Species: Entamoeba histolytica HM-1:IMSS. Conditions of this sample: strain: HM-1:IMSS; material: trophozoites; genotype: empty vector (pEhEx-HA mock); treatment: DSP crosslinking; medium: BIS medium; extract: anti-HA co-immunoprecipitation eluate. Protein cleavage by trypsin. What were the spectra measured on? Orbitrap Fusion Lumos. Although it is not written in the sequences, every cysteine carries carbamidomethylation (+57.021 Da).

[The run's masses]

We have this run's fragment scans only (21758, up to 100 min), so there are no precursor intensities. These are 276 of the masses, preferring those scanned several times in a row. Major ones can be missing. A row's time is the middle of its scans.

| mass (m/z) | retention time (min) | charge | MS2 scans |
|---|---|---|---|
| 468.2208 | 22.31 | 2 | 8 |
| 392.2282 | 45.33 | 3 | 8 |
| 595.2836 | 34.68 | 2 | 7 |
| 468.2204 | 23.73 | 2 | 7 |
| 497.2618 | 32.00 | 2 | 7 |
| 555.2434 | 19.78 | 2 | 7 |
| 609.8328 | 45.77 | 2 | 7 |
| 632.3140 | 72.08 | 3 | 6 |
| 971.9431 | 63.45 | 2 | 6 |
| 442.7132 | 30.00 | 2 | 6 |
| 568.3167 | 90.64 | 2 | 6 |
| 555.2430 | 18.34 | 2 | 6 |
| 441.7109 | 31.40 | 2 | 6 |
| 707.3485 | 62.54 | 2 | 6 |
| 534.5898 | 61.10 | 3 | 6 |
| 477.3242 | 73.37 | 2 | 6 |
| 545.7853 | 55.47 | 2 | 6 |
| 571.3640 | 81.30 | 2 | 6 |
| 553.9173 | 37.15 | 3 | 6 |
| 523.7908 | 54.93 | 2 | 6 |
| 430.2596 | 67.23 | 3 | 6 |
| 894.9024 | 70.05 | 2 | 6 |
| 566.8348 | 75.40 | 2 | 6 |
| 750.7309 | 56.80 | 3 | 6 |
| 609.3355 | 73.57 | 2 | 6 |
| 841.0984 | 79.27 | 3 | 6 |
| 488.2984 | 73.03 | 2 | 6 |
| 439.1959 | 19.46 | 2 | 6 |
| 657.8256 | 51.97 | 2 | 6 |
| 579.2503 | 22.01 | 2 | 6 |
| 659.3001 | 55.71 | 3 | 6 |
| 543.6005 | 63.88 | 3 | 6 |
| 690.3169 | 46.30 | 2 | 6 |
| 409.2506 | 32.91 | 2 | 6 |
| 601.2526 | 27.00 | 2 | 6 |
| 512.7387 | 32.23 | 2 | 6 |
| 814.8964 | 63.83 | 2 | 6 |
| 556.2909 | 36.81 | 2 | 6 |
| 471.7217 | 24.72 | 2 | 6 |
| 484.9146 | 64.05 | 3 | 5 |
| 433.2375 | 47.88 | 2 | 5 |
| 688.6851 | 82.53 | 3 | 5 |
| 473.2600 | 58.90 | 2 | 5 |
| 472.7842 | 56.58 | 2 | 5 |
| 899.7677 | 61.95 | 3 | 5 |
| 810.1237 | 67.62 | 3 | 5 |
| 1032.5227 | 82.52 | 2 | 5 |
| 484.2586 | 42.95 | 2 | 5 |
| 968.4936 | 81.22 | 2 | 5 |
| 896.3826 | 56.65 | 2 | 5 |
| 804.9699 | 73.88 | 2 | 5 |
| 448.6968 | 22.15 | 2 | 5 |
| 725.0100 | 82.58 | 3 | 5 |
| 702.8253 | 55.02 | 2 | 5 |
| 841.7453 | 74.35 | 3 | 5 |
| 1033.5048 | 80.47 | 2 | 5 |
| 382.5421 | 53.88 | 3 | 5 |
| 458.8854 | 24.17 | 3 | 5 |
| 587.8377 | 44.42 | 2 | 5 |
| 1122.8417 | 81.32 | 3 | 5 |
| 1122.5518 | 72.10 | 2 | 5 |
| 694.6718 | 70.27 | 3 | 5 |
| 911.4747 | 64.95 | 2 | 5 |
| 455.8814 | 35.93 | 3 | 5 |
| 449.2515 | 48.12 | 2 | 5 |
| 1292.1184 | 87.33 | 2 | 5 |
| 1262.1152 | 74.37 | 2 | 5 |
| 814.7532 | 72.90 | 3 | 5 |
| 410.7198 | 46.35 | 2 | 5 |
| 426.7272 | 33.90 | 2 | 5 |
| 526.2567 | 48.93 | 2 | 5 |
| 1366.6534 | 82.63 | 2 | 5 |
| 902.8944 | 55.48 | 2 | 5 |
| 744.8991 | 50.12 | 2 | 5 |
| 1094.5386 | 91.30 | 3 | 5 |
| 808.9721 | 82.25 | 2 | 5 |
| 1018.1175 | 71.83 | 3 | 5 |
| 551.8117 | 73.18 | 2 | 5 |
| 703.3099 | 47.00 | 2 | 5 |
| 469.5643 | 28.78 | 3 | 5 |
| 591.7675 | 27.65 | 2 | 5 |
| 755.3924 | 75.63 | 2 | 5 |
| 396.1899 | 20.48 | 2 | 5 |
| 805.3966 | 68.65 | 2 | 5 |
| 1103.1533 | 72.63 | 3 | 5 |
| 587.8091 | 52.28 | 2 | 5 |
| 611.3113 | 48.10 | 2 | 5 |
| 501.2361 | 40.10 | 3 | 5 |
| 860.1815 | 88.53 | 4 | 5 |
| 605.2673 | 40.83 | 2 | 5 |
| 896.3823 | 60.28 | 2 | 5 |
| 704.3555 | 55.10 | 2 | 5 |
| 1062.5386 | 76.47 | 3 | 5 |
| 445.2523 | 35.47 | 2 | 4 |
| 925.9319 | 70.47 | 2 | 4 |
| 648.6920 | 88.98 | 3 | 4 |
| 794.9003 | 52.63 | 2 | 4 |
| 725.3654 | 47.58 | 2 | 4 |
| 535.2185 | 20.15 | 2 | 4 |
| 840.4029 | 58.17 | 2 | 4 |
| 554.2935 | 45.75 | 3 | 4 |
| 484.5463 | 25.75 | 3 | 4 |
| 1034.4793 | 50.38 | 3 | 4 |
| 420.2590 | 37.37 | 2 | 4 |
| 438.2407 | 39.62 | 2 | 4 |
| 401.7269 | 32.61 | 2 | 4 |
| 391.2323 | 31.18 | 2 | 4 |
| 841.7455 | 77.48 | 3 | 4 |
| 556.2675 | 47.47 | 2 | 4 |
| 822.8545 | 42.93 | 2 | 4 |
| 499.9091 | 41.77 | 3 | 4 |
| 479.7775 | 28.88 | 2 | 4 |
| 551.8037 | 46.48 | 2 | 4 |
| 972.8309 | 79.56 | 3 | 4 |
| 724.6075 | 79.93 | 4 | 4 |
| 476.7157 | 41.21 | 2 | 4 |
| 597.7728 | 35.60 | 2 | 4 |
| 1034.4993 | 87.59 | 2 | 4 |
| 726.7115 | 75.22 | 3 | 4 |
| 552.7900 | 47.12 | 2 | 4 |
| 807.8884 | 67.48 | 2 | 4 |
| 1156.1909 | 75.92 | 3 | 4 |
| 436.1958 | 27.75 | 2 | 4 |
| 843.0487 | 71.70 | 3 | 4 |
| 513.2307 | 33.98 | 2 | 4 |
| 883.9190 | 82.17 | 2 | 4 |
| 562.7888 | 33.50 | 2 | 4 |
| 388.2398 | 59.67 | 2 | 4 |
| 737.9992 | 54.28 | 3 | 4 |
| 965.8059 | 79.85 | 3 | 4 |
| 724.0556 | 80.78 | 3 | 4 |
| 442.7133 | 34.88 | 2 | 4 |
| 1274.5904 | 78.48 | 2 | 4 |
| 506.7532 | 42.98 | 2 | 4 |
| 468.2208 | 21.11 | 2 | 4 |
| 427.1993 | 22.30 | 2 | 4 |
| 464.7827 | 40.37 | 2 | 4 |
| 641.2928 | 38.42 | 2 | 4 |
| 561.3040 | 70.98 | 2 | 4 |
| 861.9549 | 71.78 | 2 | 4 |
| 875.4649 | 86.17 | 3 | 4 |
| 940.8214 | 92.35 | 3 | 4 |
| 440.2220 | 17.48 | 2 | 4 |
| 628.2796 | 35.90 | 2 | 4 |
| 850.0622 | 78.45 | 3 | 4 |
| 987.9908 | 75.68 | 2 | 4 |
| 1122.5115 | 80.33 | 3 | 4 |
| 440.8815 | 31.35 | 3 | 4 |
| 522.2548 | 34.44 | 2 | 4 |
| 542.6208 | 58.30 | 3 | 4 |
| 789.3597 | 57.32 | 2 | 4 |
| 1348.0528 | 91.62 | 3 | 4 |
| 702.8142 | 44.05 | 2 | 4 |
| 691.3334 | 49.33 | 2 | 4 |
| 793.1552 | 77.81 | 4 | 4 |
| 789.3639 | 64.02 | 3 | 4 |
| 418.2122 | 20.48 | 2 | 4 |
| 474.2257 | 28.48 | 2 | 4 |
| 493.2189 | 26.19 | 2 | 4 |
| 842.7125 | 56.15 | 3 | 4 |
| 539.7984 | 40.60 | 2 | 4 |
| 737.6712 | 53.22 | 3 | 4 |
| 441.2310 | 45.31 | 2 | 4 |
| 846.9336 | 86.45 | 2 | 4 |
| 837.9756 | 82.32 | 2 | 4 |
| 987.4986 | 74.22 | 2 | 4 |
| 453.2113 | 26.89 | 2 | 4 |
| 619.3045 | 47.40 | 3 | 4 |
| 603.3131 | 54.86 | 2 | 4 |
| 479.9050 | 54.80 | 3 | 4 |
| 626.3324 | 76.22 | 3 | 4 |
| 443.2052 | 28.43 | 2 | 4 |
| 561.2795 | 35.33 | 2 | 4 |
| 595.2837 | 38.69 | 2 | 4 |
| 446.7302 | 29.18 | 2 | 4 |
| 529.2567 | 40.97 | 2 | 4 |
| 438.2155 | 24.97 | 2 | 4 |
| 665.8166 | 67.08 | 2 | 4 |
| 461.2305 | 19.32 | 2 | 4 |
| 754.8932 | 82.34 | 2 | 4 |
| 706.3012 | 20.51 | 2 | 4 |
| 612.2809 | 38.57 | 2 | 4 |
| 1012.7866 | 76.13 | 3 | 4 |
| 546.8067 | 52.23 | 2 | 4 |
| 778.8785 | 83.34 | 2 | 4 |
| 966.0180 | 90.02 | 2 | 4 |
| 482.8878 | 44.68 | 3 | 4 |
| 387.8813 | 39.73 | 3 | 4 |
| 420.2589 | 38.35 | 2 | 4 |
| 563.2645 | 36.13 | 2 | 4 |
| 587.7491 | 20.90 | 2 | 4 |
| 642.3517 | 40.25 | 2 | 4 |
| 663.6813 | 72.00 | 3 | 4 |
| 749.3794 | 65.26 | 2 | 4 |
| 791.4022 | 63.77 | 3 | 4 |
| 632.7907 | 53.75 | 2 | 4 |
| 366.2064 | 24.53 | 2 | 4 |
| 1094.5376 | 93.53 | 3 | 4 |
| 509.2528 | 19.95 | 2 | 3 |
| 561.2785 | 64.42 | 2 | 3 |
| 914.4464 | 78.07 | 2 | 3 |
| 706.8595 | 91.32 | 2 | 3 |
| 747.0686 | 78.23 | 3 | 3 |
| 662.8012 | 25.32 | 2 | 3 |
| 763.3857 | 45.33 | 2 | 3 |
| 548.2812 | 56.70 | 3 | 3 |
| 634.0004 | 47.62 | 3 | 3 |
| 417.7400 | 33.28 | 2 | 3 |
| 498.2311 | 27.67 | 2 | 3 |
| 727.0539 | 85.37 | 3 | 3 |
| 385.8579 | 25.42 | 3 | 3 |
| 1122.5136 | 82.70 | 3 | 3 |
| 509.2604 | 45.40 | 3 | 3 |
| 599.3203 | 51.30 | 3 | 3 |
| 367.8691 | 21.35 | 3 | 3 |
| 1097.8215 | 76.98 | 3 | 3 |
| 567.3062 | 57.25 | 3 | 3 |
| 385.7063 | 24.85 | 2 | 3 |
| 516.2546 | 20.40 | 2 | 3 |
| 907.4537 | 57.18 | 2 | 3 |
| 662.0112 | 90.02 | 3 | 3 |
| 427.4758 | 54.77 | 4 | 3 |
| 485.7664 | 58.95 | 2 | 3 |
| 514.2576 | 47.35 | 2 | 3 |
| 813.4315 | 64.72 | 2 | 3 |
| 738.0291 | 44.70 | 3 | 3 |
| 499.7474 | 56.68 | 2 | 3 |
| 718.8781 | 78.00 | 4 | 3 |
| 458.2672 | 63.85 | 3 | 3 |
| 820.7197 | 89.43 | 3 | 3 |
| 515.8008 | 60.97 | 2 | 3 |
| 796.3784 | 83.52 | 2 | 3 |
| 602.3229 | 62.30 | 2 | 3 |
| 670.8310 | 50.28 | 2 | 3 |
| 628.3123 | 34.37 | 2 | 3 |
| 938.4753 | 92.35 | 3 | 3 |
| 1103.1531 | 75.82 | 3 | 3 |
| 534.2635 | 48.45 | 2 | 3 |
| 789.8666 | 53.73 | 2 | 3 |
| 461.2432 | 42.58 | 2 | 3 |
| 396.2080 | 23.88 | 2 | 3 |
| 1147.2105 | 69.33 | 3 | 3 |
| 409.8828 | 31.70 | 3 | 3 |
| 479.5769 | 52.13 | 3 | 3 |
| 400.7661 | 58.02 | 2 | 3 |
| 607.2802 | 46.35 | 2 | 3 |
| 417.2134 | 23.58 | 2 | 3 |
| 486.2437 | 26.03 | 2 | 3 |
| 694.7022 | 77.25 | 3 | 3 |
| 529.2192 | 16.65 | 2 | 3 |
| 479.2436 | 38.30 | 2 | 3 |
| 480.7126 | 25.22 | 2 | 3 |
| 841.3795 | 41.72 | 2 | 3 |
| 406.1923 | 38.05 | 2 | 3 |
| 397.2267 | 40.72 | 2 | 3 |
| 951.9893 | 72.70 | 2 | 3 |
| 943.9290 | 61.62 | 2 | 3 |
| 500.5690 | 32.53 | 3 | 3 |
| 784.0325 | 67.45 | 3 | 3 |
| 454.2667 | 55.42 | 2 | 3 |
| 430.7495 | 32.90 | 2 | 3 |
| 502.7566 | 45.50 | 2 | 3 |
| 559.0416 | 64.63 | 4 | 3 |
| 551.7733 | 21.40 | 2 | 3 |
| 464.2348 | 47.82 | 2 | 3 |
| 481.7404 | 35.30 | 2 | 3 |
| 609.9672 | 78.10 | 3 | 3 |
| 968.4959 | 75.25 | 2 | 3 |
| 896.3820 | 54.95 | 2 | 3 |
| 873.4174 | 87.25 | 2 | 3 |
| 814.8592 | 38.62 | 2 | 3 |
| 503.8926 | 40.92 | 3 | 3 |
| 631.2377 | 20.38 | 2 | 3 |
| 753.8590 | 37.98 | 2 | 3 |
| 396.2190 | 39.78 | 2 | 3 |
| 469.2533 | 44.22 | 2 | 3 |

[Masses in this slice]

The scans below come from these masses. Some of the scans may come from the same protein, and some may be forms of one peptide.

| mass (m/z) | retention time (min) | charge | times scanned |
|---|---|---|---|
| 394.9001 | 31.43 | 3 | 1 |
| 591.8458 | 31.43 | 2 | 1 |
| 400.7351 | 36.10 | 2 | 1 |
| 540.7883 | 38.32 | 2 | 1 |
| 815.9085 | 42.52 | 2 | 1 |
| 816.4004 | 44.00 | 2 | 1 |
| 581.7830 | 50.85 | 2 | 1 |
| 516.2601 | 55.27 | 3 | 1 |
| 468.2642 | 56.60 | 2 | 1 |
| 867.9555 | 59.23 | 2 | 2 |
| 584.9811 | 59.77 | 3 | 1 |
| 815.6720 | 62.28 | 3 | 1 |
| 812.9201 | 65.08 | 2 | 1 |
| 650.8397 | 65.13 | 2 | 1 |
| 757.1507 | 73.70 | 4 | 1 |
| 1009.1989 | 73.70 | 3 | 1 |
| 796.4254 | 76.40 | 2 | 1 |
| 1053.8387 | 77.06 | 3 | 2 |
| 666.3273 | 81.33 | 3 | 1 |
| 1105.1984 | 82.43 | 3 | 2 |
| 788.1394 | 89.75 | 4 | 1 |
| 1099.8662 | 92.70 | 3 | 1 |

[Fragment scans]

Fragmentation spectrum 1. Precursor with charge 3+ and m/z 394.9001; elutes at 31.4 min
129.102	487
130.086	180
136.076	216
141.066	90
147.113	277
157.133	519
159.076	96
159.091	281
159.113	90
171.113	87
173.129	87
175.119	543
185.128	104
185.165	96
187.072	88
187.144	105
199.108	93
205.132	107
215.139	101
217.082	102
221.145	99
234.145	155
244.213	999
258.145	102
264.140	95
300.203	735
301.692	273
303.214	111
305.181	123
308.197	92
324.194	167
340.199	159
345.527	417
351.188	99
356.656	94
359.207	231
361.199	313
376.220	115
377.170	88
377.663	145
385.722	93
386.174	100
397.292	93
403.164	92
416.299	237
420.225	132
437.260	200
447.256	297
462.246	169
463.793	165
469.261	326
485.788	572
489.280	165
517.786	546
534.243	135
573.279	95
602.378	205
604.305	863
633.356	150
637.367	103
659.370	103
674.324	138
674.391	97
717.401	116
Possible sequences:
  NKPPISVAAASK, probability 0.90
Source protein: proteasome endopeptidase complex (EHI_011870, C4LTI2)
Fragment annotation: y1-H2O (129.102) | y5 (447.256) | y1 (147.113) | y1-NH3 (130.086) | b3 (340.199) | y2 (234.145) | y7 (633.356) | b4-NH3 (420.225) | y3 (305.181) | y4 (376.220) | b6 (637.367)

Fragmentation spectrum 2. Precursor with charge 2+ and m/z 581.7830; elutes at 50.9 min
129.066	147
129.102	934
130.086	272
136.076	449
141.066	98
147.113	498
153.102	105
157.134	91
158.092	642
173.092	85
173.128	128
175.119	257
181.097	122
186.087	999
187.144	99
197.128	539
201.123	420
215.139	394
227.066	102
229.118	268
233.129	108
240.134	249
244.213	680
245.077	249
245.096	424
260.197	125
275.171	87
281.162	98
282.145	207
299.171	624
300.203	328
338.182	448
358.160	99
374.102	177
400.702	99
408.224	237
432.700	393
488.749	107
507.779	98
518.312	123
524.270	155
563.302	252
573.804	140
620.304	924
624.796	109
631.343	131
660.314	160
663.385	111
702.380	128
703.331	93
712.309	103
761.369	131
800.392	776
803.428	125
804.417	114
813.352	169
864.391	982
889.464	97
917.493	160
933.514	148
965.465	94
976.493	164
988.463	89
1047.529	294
Possible sequences:
  NAIPM[Oxidation]PDFGGK, probability 0.99
Source protein: Phosphoglucomutase (PGM, O15820)
Fragment annotation: b2 (186.087) | y8 (864.391) | y1-H2O (129.102) | y6 (620.304) | y8-CH4SO (800.392) | a2 (158.092) | b3 (299.171) | y1 (147.113) | y8^2 (432.700) | y1-NH3 (130.086) | y4 (408.224) | b3-NH3 (282.145) | y8-CH4SO^2 (400.702) | b3-H2O (281.162)
Probable second peptide in the scan: EIEDLVASKNEEELK/3 at m/z 582.63, with y2 (260.197) | y6 (761.369) | y7 (889.464) | y8 (976.493) | y9 (1047.529)

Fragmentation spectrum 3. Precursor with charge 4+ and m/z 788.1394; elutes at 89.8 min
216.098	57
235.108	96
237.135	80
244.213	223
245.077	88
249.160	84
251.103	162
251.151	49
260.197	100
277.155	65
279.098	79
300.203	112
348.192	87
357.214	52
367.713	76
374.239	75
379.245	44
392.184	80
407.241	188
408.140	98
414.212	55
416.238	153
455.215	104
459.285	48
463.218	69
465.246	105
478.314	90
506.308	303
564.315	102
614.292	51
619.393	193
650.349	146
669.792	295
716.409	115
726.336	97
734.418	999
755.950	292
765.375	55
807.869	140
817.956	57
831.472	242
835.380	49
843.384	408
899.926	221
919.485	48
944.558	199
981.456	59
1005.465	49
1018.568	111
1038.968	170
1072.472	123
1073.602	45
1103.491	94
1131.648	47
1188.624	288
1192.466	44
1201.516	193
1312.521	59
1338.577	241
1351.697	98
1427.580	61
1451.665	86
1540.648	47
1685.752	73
Possible sequences:
  AVVHVIDPLEDYIAYLHECFDFENLK, probability 0.99
Source protein: Phosphoglucomutase (PGM, O15820)
Fragment annotation: b7 (734.418) | y13^2 (843.384) | b5 (506.308) | y10^2 (669.792) | b11 (1188.624) | b8 (831.472) | y10 (1338.577) | y14^2 (899.926) | b9 (944.558) | b6 (619.393) | y9 (1201.516) | b4 (407.241) | y16^2 (1038.968) | DY-CO internal (251.103) | b8^2 (416.238) | y5 (650.349) | y12^2 (807.869) | y8 (1072.472) | b7-H2O (716.409) | HVID internal (465.246) | DPLE internal (455.215) | y2 (260.197) | EDY internal (408.140) | b12 (1351.697) | y11^2 (726.336) | AY internal (235.108) | y17^2 (1103.491) | a5 (478.314) | ED internal (245.077) | YIA internal (348.192) | y11 (1451.665) | YI-CO internal (249.160) | VH internal (237.135) | DYI internal (392.184) | DY internal (279.098) | b7^2 (367.713) | y3 (374.239) | y13 (1685.752) | DYIA internal (463.218) | YI internal (277.155) | y15^2 (981.456) | y6 (765.375) | YLH internal (414.212) | y3-NH3 (357.214) | LH internal (251.151) | b10 (1073.602) | a4 (379.245)

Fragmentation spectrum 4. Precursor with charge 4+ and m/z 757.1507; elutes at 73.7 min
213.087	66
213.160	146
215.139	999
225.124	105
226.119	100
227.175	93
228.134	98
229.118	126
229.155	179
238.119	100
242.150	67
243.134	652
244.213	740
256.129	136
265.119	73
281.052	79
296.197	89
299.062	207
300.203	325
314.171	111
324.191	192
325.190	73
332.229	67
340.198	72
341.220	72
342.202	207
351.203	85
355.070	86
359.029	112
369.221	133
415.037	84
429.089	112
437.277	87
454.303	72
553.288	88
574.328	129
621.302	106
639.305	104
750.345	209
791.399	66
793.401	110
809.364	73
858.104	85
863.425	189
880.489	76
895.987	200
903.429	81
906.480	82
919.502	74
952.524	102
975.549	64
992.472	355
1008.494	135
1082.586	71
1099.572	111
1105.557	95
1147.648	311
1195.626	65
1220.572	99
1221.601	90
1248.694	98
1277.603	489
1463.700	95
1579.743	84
Possible sequences:
  EIVIAELNKPLNIDSVGDIEIECEGKK, probability 0.99
Source protein: Phosphoglucomutase (PGM, O15820)
Fragment annotation: a2 (215.139) | b2 (243.134) | y11 (1277.603) | y8 (992.472) | y6 (750.345) | b3 (342.202) | b3-H2O (324.191) | y7 (863.425) | IV internal (213.160) | y18^2 (1008.494) | ID internal (229.118) | IAE internal (314.171) | y5 (621.302) | b2-H2O (225.124) | y11^2 (639.305) | y10 (1220.572) | LN internal (228.134) | y13 (1463.700) | y9 (1105.557) | b4-H2O (437.277) | y16^2 (903.429) | LNI internal (341.220) | NKP internal (340.198) | y3 (332.229)

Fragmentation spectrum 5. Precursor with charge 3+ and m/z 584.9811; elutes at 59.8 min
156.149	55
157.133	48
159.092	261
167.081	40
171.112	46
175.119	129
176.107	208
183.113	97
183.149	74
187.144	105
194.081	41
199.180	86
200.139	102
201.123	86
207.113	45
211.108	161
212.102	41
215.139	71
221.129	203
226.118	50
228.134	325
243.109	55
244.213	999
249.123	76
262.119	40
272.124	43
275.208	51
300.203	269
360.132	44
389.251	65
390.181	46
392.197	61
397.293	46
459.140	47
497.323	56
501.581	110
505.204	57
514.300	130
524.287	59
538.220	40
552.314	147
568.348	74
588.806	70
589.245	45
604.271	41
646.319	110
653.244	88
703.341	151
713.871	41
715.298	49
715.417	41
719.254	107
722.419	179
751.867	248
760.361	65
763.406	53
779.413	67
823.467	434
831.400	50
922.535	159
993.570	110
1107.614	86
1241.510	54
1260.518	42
Possible sequences:
  VQVDGFNAVTGIYNKK, probability 0.99
Source protein: Phosphoglucomutase (PGM, O15820)
Fragment annotation: y7 (823.467) | b2 (228.134) | y6 (722.419) | b2-NH3 (211.108) | y8 (922.535) | y4 (552.314) | b6 (646.319) | y9 (993.570) | a2 (200.139) | y10 (1107.614) | y3 (389.251) | b7 (760.361) | y14^2 (763.406) | y2 (275.208) | b8 (831.400) | VDG internal (272.124) | y13^2 (713.871)

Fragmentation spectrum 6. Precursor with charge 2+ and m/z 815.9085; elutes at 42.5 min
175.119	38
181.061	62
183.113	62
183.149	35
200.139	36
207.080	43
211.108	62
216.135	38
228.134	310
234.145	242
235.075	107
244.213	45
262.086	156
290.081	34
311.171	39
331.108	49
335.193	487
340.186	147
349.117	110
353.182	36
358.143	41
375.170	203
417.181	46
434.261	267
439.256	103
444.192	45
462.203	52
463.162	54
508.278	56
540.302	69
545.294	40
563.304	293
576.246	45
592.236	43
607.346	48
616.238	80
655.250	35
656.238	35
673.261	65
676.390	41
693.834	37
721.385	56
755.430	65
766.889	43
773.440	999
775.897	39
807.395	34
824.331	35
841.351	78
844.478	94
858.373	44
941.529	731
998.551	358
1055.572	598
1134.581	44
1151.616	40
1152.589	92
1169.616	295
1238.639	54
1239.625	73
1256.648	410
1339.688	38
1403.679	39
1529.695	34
Possible sequences:
  LNM[Oxidation]SNGGPAPIEVTSK, probability 0.99
Source protein: Phosphoglucomutase (PGM, O15820)
Fragment annotation: y7 (773.440) | y9 (941.529) | y11 (1055.572) | y3 (335.193) | y13 (1256.648) | y10 (998.551) | b2 (228.134) | y12 (1169.616) | y5 (563.304) | y4 (434.261) | y2 (234.145) | b3 (375.170) | NM[Oxidation] internal (262.086) | PIE internal (340.186) | NM[Oxidation]S internal (349.117) | M[Oxidation]S internal (235.075) | PIEV internal (439.256) | y8 (844.478) | y12-NH3 (1152.589) | b6-NH3 (616.238) | b9-NH3 (841.351) | y13-NH3 (1239.625) | PIEVT internal (540.302) | b7-NH3 (673.261) | y7-H2O (755.430) | b2-NH3 (211.108) | PAPIE internal (508.278) | NM[Oxidation]SN internal (463.162) | y13-H2O (1238.639) | b4 (462.203) | NM[Oxidation]S-H2O internal (331.108) | PAPIEV internal (607.346) | b5 (576.246) | b4-H2O (444.192) | b9 (858.373) | M[Oxidation]S-CO internal (207.080) | b3-NH3 (358.143) | y6 (676.390) | y5-H2O (545.294) | y12-H2O (1151.616) | y14 (1403.679) | b3-CH4SO (311.171) | y14-CH4SO (1339.688) | y2-H2O (216.135) | y14-NH3^2 (693.834) | a2 (200.139) | prec-NH3^2 (807.395)

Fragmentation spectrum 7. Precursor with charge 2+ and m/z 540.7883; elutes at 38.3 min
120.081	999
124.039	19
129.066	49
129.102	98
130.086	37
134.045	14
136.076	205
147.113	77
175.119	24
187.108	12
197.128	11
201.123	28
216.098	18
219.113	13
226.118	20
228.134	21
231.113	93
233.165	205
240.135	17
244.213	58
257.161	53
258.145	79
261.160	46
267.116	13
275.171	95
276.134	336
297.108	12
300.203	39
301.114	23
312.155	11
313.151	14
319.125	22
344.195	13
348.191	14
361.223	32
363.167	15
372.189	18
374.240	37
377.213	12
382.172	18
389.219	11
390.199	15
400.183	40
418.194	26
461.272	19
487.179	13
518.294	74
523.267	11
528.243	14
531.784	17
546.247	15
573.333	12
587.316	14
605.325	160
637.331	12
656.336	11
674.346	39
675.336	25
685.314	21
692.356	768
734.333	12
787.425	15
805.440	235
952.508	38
Possible sequences:
  GAFISSGSVQK, probability 0.99
Source protein: proteasome endopeptidase complex (EHI_011870, C4LTI2)
Fragment annotation: imm. F (120.081) | y7 (692.356) | b3 (276.134) | y8 (805.440) | FI-CO internal (233.165) | y6 (605.325) | y1-H2O (129.102) | y2 (275.171) | y2-NH3 (258.145) | y1 (147.113) | y5 (518.294) | y2-H2O (257.161) | b2 (129.066) | FI internal (261.160) | y7-H2O (674.346) | y9 (952.508) | y1-NH3 (130.086) | y3 (374.240) | a4 (361.223) | IS internal (201.123) | y7-NH3 (675.336) | SSGS internal (319.125) | VQ internal (228.134) | y4 (461.272) | GSVQ internal (372.189) | prec-H2O^2 (531.784) | y8-H2O (787.425) | FIS internal (348.191) | y6-H2O (587.316) | AF internal (219.113) | SV internal (187.108) | b4 (389.219)

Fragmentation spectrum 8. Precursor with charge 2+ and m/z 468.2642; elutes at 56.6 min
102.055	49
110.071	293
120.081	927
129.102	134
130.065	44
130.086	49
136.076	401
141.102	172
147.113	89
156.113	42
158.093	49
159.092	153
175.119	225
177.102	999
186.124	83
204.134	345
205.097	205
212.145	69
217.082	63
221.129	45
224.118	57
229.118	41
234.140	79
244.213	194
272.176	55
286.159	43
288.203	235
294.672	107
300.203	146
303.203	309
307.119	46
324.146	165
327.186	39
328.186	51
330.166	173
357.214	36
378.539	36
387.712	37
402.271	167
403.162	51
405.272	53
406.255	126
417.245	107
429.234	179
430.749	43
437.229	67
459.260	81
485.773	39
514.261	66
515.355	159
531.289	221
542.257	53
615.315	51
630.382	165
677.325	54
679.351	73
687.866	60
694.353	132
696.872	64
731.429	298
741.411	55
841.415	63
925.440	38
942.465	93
Possible sequences:
  GFTDIVVGK, probability 0.99
Source protein: Phosphoglucomutase (PGM, O15820)
Fragment annotation: a2 (177.102) | imm. F (120.081) | y2 (204.134) | y3 (303.203) | y7 (731.429) | b2 (205.097) | TDIV internal (429.234) | TDI internal (330.166) | y4 (402.271) | y6 (630.382) | y5 (515.355) | y1-H2O (129.102) | y1 (147.113) | y2-H2O (186.124) | prec-H2O^2 (459.260) | TD internal (217.082) | DIV internal (328.186) | b4-H2O (403.162) | b6-H2O (615.315) | y1-NH3 (130.086) | y8-H2O^2 (430.749) | DI internal (229.118) | y7-H2O^2 (357.214)

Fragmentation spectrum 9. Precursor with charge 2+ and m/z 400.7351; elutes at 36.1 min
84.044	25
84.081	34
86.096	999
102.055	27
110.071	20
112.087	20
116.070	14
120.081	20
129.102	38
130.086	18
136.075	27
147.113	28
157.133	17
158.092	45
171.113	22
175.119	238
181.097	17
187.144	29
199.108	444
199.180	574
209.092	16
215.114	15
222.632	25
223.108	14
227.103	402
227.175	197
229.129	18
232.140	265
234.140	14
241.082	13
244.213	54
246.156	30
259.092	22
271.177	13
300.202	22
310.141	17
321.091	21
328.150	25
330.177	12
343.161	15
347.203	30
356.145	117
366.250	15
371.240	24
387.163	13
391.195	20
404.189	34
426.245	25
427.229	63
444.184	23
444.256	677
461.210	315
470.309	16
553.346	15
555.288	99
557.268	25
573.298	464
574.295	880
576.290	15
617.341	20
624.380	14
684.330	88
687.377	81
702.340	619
Possible sequences:
  IIIGGDGR, probability 0.99
Source protein: Phosphoglucomutase (PGM, O15820)
Fragment annotation: imm. L/I (86.096) | y6 (574.295) | a2 (199.180) | y5 (461.210) | y2 (232.140) | y1 (175.119) | b2 (227.175) | y7 (687.377) | y1-NH3 (158.092) | y4 (404.189) | y6-NH3 (557.268) | y5-NH3 (444.184) | IG internal (171.113) | imm. R-NH3 (112.087) | y2-NH3 (215.114) | IGGD internal (343.161) | y4-NH3 (387.163)

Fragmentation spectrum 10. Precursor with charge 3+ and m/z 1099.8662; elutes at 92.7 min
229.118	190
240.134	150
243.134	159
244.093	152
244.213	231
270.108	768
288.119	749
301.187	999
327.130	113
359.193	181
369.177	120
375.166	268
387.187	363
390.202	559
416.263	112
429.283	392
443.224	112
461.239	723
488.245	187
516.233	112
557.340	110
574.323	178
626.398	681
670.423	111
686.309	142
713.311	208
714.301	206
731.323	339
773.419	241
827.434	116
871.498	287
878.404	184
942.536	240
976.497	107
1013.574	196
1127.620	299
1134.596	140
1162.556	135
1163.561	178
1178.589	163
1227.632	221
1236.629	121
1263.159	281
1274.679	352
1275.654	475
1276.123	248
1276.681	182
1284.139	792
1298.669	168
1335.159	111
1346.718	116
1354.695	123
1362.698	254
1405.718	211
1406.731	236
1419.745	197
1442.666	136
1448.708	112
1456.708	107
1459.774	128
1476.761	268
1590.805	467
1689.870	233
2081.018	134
Possible sequences:
  ASEVENTPNYLENFVNAMFNAASNLQKPGK, probability 0.99
Source protein: Phosphoglucomutase (PGM, O15820)
Fragment annotation: y3 (301.187) | y23^2 (1284.139) | b3-H2O (270.108) | b3 (288.119) | y15 (1590.805) | y4 (429.283) | b4 (387.187) | y12 (1274.679) | b7 (731.323) | y11 (1127.620) | y8 (871.498) | y14 (1476.761) | PNY internal (375.166) | y9 (942.536) | y13 M+1 (1406.731) | y16 (1689.870) | y13 (1405.718) | b7-H2O (713.311) | b7-NH3 (714.301) | y10 (1013.574) | EV internal (229.118) | a4 (359.193) | y21^2 (1178.589) | LE internal (243.134) | EN internal (244.093) | b4-H2O (369.177) | SNLQ internal (443.224) | b5 (516.233) | y6 (670.423) | y5 (557.340)

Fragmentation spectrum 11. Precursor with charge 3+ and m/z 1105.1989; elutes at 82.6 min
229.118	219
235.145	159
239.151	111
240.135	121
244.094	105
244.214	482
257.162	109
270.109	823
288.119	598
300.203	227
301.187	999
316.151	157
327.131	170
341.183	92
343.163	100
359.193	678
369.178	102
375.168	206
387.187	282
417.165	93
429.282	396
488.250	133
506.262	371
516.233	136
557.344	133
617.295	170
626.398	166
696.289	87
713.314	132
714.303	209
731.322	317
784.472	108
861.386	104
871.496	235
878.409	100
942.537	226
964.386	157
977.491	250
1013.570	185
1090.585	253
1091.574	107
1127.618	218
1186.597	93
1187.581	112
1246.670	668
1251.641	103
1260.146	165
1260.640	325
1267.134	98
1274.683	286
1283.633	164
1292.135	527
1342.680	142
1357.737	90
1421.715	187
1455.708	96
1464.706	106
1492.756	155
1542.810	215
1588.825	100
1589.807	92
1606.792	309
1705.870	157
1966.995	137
Against scan 10, the neutral mass is about 16.00 Da heavier. Shared peaks include scan 10's y3, y4, y5, y8, y9, y10, y11 and y12. Moved by the same mass, divided by the ion's charge: that scan's y13 to 1421.715, y14 to 1492.756, y15 to 1606.792, y16 to 1705.870, y21^2 to 1186.597.
Possible sequences:
  ASEVENTPNYLENFVNAM[Oxidation]FNAASNLQKPGK, probability 0.99
Source protein: Phosphoglucomutase (PGM, O15820)
Fragment annotation: y3 (301.187) | b3-H2O (270.109) | a4 (359.193) | b3 (288.119) | y23^2 (1292.135) | y4 (429.282) | y23-CH4SO^2 M+1 (1260.640) | b7 (731.322) | y15 (1606.792) | y12 (1274.683) | b4 (387.187) | y8 (871.496) | y9 (942.537) | EV internal (229.118) | y11 (1127.618) | y15-CH4SO (1542.810) | b7-NH3 (714.303) | PNY internal (375.168) | y13 (1421.715) | y10 (1013.570) | PNYLE internal (617.295) | y23-CH4SO^2 (1260.146) | y23-NH3^2 (1283.633) | SEV internal (316.151) | y16 (1705.870) | y14 (1492.756) | y24^2 (1342.680) | y18 (1966.995) | b5 (516.233) | PNYL internal (488.250) | y5 (557.344) | b7-H2O (713.314) | QK internal (257.162) | y7 (784.472) | EN internal (244.094) | b4-H2O (369.178) | VEN internal (343.163) | y26-NH3^2 (1455.708) | y21^2 (1186.597)

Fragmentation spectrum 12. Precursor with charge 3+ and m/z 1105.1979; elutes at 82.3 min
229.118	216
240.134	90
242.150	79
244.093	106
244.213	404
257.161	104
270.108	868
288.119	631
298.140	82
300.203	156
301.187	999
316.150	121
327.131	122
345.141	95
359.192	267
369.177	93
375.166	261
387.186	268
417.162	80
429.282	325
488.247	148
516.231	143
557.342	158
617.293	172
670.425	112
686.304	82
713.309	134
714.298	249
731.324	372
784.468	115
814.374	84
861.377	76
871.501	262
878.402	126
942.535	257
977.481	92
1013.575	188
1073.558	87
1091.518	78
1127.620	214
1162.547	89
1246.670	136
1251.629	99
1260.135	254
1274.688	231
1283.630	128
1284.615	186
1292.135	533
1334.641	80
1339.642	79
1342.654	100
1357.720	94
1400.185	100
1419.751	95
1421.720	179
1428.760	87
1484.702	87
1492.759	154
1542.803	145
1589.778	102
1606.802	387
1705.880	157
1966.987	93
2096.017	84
The same precursor as scan 11 and at about the same time. Recurring here: that scan's y12, y13, y14, y15, y16, y18, y23^2 and y24^2.
Possible sequences:
  ASEVENTPNYLENFVNAM[Oxidation]FNAASNLQKPGK, probability 0.99
Source protein: Phosphoglucomutase (PGM, O15820)
Fragment annotation: y3 (301.187) | b3-H2O (270.108) | b3 (288.119) | y23^2 (1292.135) | y15 (1606.802) | b7 (731.324) | y4 (429.282) | b4 (387.186) | a4 (359.192) | y8 (871.501) | PNY internal (375.166) | y9 (942.535) | y23-CH4SO^2 (1260.135) | b7-NH3 (714.298) | y12 (1274.688) | EV internal (229.118) | y11 (1127.620) | y10 (1013.575) | y13 (1421.720) | PNYLE internal (617.293) | y5 (557.342) | y16 (1705.880) | y14 (1492.759) | y15-CH4SO (1542.803) | b5 (516.231) | b7-H2O (713.309) | y23-NH3^2 (1283.630) | ENT-H2O internal (327.131) | SEV internal (316.150) | y7 (784.468) | y6 (670.425) | EN internal (244.093) | QK internal (257.161) | y15-NH3 (1589.778) | y24^2 (1342.654) | ENT internal (345.141) | y13-CH4SO (1357.720) | b4-H2O (369.177) | y18 (1966.987) | y14-CH4SO (1428.760) | y19 (2096.017) | SEV-H2O internal (298.140) | LQ internal (242.150)

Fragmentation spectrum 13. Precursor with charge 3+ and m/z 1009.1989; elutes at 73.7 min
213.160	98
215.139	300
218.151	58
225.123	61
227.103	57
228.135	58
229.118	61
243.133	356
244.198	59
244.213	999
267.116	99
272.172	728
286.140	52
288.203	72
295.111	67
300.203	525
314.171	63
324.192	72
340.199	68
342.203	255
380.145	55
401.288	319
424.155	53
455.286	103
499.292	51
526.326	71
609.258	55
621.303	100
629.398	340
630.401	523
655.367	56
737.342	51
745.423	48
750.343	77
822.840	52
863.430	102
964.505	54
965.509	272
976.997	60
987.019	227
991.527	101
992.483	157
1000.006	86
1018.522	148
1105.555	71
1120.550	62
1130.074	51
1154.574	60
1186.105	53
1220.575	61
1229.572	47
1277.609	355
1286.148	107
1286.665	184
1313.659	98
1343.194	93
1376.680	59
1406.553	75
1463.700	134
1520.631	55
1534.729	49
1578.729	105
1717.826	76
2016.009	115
The same neutral mass as scan 4, at another charge and at about the same time. Recurring here: that scan's y5, y6, y7, y8, y9, y10, y11 and y13.
Possible sequences:
  EIVIAELNKPLNIDSVGDIEIECEGKK, probability 0.99
Source protein: Phosphoglucomutase (PGM, O15820)
Fragment annotation: b2 (243.133) | y11 (1277.609) | a2 (215.139) | b3 (342.203) | y8 (992.483) | y13 (1463.700) | y18 (2016.009) | y23^2 (1286.148) | y14 (1578.729) | b4 (455.286) | y7 (863.430) | y5 (621.303) | y18-NH3^2 (1000.006) | y6 (750.343) | b3-H2O (324.192) | y9 (1105.555) | b5 (526.326) | NKP internal (340.199) | IAE internal (314.171) | y20-H2O^2 (1120.550) | y10 (1220.575) | b2-H2O (225.123) | y12 (1376.680) | b6 (655.367) | y21^2 (1186.105) | GDI internal (286.140)

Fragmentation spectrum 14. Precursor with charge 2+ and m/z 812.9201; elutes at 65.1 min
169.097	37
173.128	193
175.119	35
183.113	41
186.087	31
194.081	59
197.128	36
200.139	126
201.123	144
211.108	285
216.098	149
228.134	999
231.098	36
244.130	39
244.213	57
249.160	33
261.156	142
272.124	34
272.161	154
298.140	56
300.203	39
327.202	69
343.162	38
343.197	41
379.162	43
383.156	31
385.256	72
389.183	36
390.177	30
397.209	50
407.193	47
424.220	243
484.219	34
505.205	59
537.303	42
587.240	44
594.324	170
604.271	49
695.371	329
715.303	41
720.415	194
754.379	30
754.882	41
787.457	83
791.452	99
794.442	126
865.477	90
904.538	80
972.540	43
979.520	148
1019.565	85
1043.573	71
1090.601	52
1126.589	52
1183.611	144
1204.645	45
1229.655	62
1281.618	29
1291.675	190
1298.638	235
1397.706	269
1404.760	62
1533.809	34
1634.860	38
Compared with scan 5, this peptide measures about 128.10 Da lighter. Shared peaks include scan 5's b2. Shifted by that mass: that scan's y3 to 261.156 (y2 here), y4 to 424.220 (y3 here), y6 to 594.324 (y5 here), y7 to 695.371 (y6 here), y8 to 794.442 (y7 here).
Possible sequences:
  VQVDGFNAVTGIYNK, probability 0.99
Source protein: Phosphoglucomutase (PGM, O15820)
Fragment annotation: b2 (228.134) | y6 (695.371) | b2-NH3 (211.108) | y13 (1397.706) | y3 (424.220) | y12 (1298.638) | VT-CO internal (173.128) | y5 (594.324) | AVT internal (272.161) | y9 (979.520) | VT internal (201.123) | y11 (1183.611) | y2 (261.156) | y7 (794.442) | a2 (200.139) | y8 (865.477) | b3 (327.202) | y10 (1126.589) | y3-NH3 (407.193) | y4 (537.303) | VT-H2O internal (183.113) | y14-H2O^2 M+1 (754.882) | y2-NH3 (244.130) | QVD internal (343.162) | VDG internal (272.124) | NA internal (186.087) | GFNA internal (390.177) | y14-H2O^2 (754.379) | y12-NH3 (1281.618)
Probable second peptide in the scan: VPAEWANAPLETVTK/2 at m/z 813.43, with b2 (197.128) | b4 (397.209) | y7 (787.457) | y9 (972.540) | y10 (1043.573) | y11 (1229.655)

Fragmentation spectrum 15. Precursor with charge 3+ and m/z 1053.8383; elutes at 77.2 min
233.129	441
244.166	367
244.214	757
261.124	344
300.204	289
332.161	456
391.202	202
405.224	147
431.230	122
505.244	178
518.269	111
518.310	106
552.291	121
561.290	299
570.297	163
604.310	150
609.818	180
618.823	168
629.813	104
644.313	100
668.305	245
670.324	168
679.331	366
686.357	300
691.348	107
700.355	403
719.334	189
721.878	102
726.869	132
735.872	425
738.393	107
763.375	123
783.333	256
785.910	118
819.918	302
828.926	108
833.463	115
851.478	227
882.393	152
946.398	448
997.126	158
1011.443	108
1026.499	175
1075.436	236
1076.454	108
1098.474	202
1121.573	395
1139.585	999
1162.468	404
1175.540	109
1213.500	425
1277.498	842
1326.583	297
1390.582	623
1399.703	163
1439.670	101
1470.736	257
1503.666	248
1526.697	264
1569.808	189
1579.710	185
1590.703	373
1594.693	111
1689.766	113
Possible sequences:
  IPGHLFSVGSGSPYAVSLIDSEYDYNM[Oxidation]PK, probability 0.99
Source protein: proteasome endopeptidase complex (EHI_011870, C4LTI2)
Fragment annotation: b12 (1139.585) | y10 (1277.498) | y11 (1390.582) | PYA internal (332.161) | y7 (946.398) | PY-CO internal (233.129) | b15^2 (735.872) | y10-CH4SO (1213.500) | y9 (1162.468) | b14^2 (700.355) | b12-H2O (1121.573) | y13 (1590.703) | y2 (244.166) | PY internal (261.124) | b17-H2O^2 (819.918) | b12-H2O^2 (561.290) | y11-CH4SO (1326.583) | y13-CH4SO (1526.697) | b15 (1470.736) | y6 (783.333) | y12 (1503.666) | y5 (668.305) | y8 (1075.436) | b8 (851.478) | y3 (391.202) | y9-CH4SO (1098.474) | y6-CH4SO (719.334) | b16 (1569.808) | b13-H2O^2 (609.818) | y4 (505.244) | b13^2 (618.823) | b14 (1399.703) | b12^2 (570.297) | y5-CH4SO (604.310) | b4 (405.224) | b15-H2O^2 (726.869) | PYAV internal (431.230) | PGHLF internal (552.291) | b8-H2O (833.463) | y14 (1689.766) | b17^2 (828.926) | y8-CH4SO (1011.443) | b14-H2O^2 (691.348) | b5 (518.310) | y12-CH4SO (1439.670)

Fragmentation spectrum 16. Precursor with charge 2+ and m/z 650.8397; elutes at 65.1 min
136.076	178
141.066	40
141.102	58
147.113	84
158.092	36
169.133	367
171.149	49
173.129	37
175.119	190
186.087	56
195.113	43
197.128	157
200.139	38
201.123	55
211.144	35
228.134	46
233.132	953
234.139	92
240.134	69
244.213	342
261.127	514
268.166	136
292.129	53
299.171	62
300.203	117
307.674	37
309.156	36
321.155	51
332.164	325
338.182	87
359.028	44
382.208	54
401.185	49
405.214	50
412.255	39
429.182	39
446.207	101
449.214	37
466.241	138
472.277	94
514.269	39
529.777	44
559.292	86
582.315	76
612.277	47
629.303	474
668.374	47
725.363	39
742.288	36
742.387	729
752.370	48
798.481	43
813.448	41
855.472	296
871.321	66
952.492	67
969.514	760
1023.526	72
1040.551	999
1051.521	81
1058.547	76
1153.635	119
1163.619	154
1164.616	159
Possible sequences:
  M[Oxidation]LANILYQYR, probability 0.99
Source protein: proteasome endopeptidase complex (EHI_011870, C4LTI2)
Fragment annotation: y8 (1040.551) | a2 (233.132) | y7 (969.514) | y5 (742.387) | b2 (261.127) | y4 (629.303) | b3 (332.164) | y6 (855.472) | y1 (175.119) | imm. Y (136.076) | b2-CH4SO (197.128) | y3 (466.241) | b3-CH4SO (268.166) | y9 (1153.635) | b4 (446.207) | y2 (338.182) | b5 (559.292) | y8-NH3 (1023.526) | y7-NH3 (952.492) | LAN internal (299.171) | AN internal (186.087) | b4-CH4SO (382.208) | YQ internal (292.129) | y2-NH3 (321.155) | LYQ internal (405.214) | y4-NH3 (612.277) | NI internal (228.134) | b4-NH3 (429.182) | y5-NH3 (725.363) | LANI internal (412.255) | NI-CO internal (200.139) | y3-NH3 (449.214) | y1-NH3 (158.092)

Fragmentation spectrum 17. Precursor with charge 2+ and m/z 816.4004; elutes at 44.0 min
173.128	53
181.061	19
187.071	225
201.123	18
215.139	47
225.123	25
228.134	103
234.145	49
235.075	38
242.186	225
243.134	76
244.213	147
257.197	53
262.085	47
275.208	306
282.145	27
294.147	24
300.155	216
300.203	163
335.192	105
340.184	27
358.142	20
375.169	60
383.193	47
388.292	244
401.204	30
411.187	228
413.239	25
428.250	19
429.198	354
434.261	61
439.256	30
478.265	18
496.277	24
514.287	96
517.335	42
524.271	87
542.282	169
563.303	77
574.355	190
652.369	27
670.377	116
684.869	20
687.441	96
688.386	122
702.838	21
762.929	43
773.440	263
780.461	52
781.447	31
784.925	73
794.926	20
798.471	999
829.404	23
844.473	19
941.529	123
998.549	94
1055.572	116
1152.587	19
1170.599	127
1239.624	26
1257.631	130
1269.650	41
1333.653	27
Compared with scan 6, this peptide measures about 0.98 Da heavier. The peaks in common include scan 6's y3, y4, y5, y7, y8, y9, y10 and y11. Shifted by that mass: that scan's y12 to 1170.599, y13 to 1257.631.
Possible sequences:
  LNM[Oxidation]SN[Deamidated]GGPAPIEVTSK, probability 0.99
Source protein: Phosphoglucomutase (PGM, O15820)
Fragment annotation: y7 (773.440) | y13 (1257.631) | y12 (1170.599) | y9 (941.529) | y11 (1055.572) | y3 (335.192) | b2 (228.134) | y10 (998.549) | y5 (563.303) | y4 (434.261) | b3 (375.169) | y2 (234.145) | PIEV internal (439.256) | PIE internal (340.184) | y13-H2O (1239.624) | y14^2 (702.838) | b3-NH3 (358.142) | y12-H2O (1152.587) | y8 (844.473)

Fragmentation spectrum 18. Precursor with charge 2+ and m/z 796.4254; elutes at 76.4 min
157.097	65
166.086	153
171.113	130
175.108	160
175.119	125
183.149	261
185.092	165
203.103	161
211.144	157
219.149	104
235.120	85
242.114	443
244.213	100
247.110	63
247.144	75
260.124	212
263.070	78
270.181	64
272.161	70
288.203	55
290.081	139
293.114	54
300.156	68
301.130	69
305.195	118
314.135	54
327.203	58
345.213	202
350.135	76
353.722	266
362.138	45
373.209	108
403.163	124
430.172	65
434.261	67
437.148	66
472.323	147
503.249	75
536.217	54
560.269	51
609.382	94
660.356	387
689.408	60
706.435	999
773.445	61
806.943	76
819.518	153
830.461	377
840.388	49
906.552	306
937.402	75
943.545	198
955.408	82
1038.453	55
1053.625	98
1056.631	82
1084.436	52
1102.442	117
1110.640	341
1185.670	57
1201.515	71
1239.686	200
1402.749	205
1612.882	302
Possible sequences:
  VFCELLGLPESSLK, probability 0.99
Source protein: Phosphoglucomutase (PGM, O15820)
Fragment annotation: y6 (660.356) | y8 (830.461) | y9 (943.545) | a2 (219.149) | y10 (1056.631) | b2 (247.144) | y4 (434.261) | y7 (773.445) | y11 (1185.670) | b4 (536.217)
Probable second peptide in the scan: TTGIVM[Oxidation]DSGDGVSHTVPIYEGFSLPHAILR/4 at m/z 797.15, with y1 (175.119) | b2 (203.103) | b3 (260.124) | y2 (288.203) | b4 (373.209) | y4 (472.323) | y5 (609.382) | y6 (706.435) | y7 (819.518) | y8 (906.552) | y9 (1053.625) | y10 (1110.640) | y11 (1239.686) | y12 (1402.749) | y14 (1612.882)

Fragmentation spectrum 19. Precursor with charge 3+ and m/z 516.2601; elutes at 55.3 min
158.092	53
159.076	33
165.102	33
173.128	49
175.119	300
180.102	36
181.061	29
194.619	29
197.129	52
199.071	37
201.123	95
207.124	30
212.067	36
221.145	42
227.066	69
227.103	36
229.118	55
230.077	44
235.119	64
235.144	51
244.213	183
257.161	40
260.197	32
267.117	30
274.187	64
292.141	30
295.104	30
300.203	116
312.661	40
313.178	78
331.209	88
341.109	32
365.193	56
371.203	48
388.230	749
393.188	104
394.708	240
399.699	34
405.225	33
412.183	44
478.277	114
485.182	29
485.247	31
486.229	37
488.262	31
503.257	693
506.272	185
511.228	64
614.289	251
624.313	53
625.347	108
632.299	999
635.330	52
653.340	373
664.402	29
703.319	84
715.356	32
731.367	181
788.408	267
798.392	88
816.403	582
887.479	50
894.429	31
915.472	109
Possible sequences:
  TGPHIFYVEDGGVR, probability 0.99
Source protein: proteasome endopeptidase complex (EHI_011870, C4LTI2)
Fragment annotation: y6 (632.299) | y4 (388.230) | y5 (503.257) | b7 (816.403) | b6 (653.340) | y1 (175.119) | a7 (788.408) | y6-H2O (614.289) | b5 (506.272) | y7 (731.367) | a5 (478.277) | b8 (915.472) | a6 (625.347) | b4 (393.188) | VE-CO internal (201.123) | y3 (331.209) | b7-H2O (798.392) | y2 (274.187) | PH internal (235.119) | a4 (365.193) | VE internal (229.118) | y1-NH3 (158.092) | b6-H2O (635.330) | a8 (887.479) | y4-NH3 (371.203) | DGG internal (230.077) | y2-NH3 (257.161) | y5-NH3 (486.229) | b7-H2O^2 (399.699) | GPHI internal (405.225) | b2 (159.076) | y5-H2O (485.247) | b5-H2O (488.262) | y8 (894.429) | GPH internal (292.141) | PH-CO internal (207.124) | y4^2 (194.619)

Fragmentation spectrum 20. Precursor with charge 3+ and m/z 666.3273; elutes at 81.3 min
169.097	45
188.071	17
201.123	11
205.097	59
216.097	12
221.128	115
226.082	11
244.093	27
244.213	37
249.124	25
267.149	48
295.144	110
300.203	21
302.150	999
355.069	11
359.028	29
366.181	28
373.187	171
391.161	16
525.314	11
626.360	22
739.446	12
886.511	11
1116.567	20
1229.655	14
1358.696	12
Possible sequences:
  TFNEFELDDFLTHQLK, probability 0.90
Source protein: RNA helicase (EHI_078560, C4M4E5)
Fragment annotation: a2 (221.128) | b2 (249.124) | y5 (626.360) | y9 (1116.567) | y10 (1229.655) | y6 (739.446) | y11 (1358.696) | y4 (525.314) | y7 (886.511)

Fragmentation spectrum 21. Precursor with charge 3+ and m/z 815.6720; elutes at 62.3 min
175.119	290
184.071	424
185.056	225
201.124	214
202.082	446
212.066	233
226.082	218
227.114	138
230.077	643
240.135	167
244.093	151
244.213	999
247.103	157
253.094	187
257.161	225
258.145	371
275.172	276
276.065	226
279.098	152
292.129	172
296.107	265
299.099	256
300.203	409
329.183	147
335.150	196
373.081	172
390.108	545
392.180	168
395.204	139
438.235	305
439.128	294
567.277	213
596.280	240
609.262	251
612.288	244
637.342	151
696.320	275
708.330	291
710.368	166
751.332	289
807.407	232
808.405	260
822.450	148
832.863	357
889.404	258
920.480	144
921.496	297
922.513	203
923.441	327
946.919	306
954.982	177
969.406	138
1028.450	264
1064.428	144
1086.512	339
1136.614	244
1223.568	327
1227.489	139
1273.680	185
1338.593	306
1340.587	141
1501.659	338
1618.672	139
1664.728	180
Possible sequences:
  NDCYDLYYDHYNIEEYQK, probability 0.99
Source protein: proteasome endopeptidase complex (EHI_011870, C4LTI2)
Fragment annotation: b2 (230.077) | b3 (390.108) | a2 (202.082) | y2-NH3 (258.145) | y12^2 (832.863) | y8 (1086.512) | y11 (1501.659) | y7 (923.441) | y9 (1223.568) | y14^2 (946.919) | y10 (1338.593) | y3 (438.235) | DCY internal (439.128) | y11^2 (751.332) | y2 (275.172) | y5 (696.320) | y15^2 (1028.450) | y13^2 (889.404) | y9^2 (612.288) | b2-H2O (212.066) | DC internal (276.065) | y2-H2O (257.161) | y4 (567.277) | DH internal (253.094) | y12 (1664.728) | YQ internal (292.129) | b3-NH3 (373.081) | YDL internal (392.180) | YD internal (279.098)

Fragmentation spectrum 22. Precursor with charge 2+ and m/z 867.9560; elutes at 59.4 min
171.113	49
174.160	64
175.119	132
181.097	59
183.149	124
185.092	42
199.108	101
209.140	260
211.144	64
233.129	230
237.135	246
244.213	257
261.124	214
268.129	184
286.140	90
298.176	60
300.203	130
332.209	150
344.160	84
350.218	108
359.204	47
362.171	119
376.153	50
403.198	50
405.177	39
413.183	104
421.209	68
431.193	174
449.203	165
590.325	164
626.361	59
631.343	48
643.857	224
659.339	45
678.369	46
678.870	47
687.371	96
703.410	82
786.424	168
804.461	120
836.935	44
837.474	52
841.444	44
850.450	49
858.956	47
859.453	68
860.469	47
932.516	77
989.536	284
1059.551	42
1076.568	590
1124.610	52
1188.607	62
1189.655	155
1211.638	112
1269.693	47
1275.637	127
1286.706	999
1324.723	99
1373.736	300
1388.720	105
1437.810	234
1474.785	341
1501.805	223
Possible sequences:
  YPTSPISGQTLGTSGLR, probability 0.99
Source protein: Phosphoglucomutase (PGM, O15820)
Fragment annotation: y13 (1286.706) | y11 (1076.568) | y15 (1474.785) | y14 (1373.736) | y10 (989.536) | a2 (233.129) | y13^2 (643.857) | b2 (261.124) | PTS-H2O internal (268.129) | b4-H2O (431.193) | y16^2 (786.424) | b4 (449.203) | y6 (590.325) | y12 (1189.655) | y1 (175.119) | PI-CO internal (183.149) | y8 (804.461) | b3 (362.171) | PT internal (199.108) | y14^2 (687.371) | PTS internal (286.140) | b3-H2O (344.160) | y7 (703.410) | y9 (932.516) | a4 (421.209) | prec-H2O^2 M+1 (859.453) | PI internal (211.144) | SPI internal (298.176) | PT-H2O internal (181.097) | LG internal (171.113) | a6 (631.343) | y14-H2O^2 M+1 (678.870) | prec-H2O^2 (858.956) | y14-H2O^2 (678.369) | b6 (659.339) | SP internal (185.092) | y11-NH3 (1059.551)

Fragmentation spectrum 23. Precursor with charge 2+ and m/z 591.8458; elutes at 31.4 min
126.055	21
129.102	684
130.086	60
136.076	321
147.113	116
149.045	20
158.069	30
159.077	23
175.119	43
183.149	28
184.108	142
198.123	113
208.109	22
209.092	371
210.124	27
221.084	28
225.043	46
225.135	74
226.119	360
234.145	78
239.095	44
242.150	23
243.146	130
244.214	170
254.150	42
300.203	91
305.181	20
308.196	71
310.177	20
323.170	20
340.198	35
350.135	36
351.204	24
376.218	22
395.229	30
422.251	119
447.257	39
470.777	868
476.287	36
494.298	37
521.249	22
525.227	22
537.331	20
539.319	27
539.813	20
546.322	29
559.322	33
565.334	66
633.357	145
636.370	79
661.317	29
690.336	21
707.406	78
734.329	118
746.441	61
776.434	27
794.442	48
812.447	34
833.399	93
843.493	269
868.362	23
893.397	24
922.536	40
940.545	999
The same neutral mass as scan 1, in a different charge state and at about the same time. Shared peaks include that scan's b3, y1, y2, y3, y4, y5 and y7.
Possible sequences:
  NKPPISVAAASK, probability 0.99
Source protein: proteasome endopeptidase complex (EHI_011870, C4LTI2)
Fragment annotation: y10 (940.545) | y10^2 (470.777) | y1-H2O (129.102) | b2-NH3 (226.119) | y9 (843.493) | y7 (633.357) | b2 (243.146) | y9^2 (422.251) | y1 (147.113) | y2 (234.145) | b2-H2O (225.135) | PPI internal (308.196) | PPISVA internal (565.334) | y8 (746.441) | y1-NH3 (130.086) | y10-H2O (922.536) | y5 (447.257) | PPISV internal (494.298) | b3 (340.198) | PPIS internal (395.229) | y6 (546.322) | PISVAA internal (539.319) | VAA internal (242.150) | AS internal (159.077) | y4 (376.218) | b3-NH3 (323.170) | y3 (305.181)

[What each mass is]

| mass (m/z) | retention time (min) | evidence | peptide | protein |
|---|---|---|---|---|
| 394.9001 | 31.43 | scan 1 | NKPPISVAAASK | proteasome endopeptidase complex (C4LTI2) |
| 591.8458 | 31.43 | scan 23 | NKPPISVAAASK | proteasome endopeptidase complex (C4LTI2) |
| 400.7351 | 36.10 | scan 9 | IIIGGDGR | PGM |
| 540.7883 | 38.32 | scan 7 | GAFISSGSVQK | proteasome endopeptidase complex (C4LTI2) |
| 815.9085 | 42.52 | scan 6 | LNM[Oxidation]SNGGPAPIEVTSK | PGM |
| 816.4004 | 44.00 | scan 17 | LNM[Oxidation]SN[Deamidated]GGPAPIEVTSK | PGM |
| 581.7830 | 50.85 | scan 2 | NAIPM[Oxidation]PDFGGK | PGM |
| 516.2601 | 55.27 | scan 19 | TGPHIFYVEDGGVR | proteasome endopeptidase complex (C4LTI2) |
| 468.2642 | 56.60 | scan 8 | GFTDIVVGK | PGM |
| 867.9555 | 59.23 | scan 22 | YPTSPISGQTLGTSGLR | PGM |
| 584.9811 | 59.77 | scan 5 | VQVDGFNAVTGIYNKK | PGM |
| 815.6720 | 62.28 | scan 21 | NDCYDLYYDHYNIEEYQK | proteasome endopeptidase complex (C4LTI2) |
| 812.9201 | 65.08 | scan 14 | VQVDGFNAVTGIYNK | PGM |
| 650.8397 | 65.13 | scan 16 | M[Oxidation]LANILYQYR | proteasome endopeptidase complex (C4LTI2) |
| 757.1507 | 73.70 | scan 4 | EIVIAELNKPLNIDSVGDIEIECEGKK | PGM |
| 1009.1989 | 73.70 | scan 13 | EIVIAELNKPLNIDSVGDIEIECEGKK | PGM |
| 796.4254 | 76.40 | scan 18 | VFCELLGLPESSLK | PGM |
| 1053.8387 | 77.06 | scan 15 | IPGHLFSVGSGSPYAVSLIDSEYDYNM[Oxidation]PK | proteasome endopeptidase complex (C4LTI2) |
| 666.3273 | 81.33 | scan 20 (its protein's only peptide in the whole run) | TFNEFELDDFLTHQLK | RNA helicase (C4M4E5) (rests on one peptide) |
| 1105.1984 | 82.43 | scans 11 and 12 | ASEVENTPNYLENFVNAM[Oxidation]FNAASNLQKPGK | PGM |
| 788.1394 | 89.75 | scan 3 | AVVHVIDPLEDYIAYLHECFDFENLK | PGM |
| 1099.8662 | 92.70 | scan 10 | ASEVENTPNYLENFVNAMFNAASNLQKPGK | PGM |

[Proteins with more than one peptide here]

- Scans 1, 7, 15, 16, 19, 21 and 23: 6 peptides of proteasome endopeptidase complex (EHI_011870, C4LTI2). These scans cover residues 61-71, 108-129, 145-187 and 228-245 of its 252 residues.
- Scans 2, 3, 4, 5, 6, 8, 9, 10, 11, 12, 13, 14, 17, 18 and 22: 11 peptides of Phosphoglucomutase (PGM, O15820). These scans cover residues 8-24, 27-64, 82-90, 132-147, 157-209 and 219-259 of its 553 residues.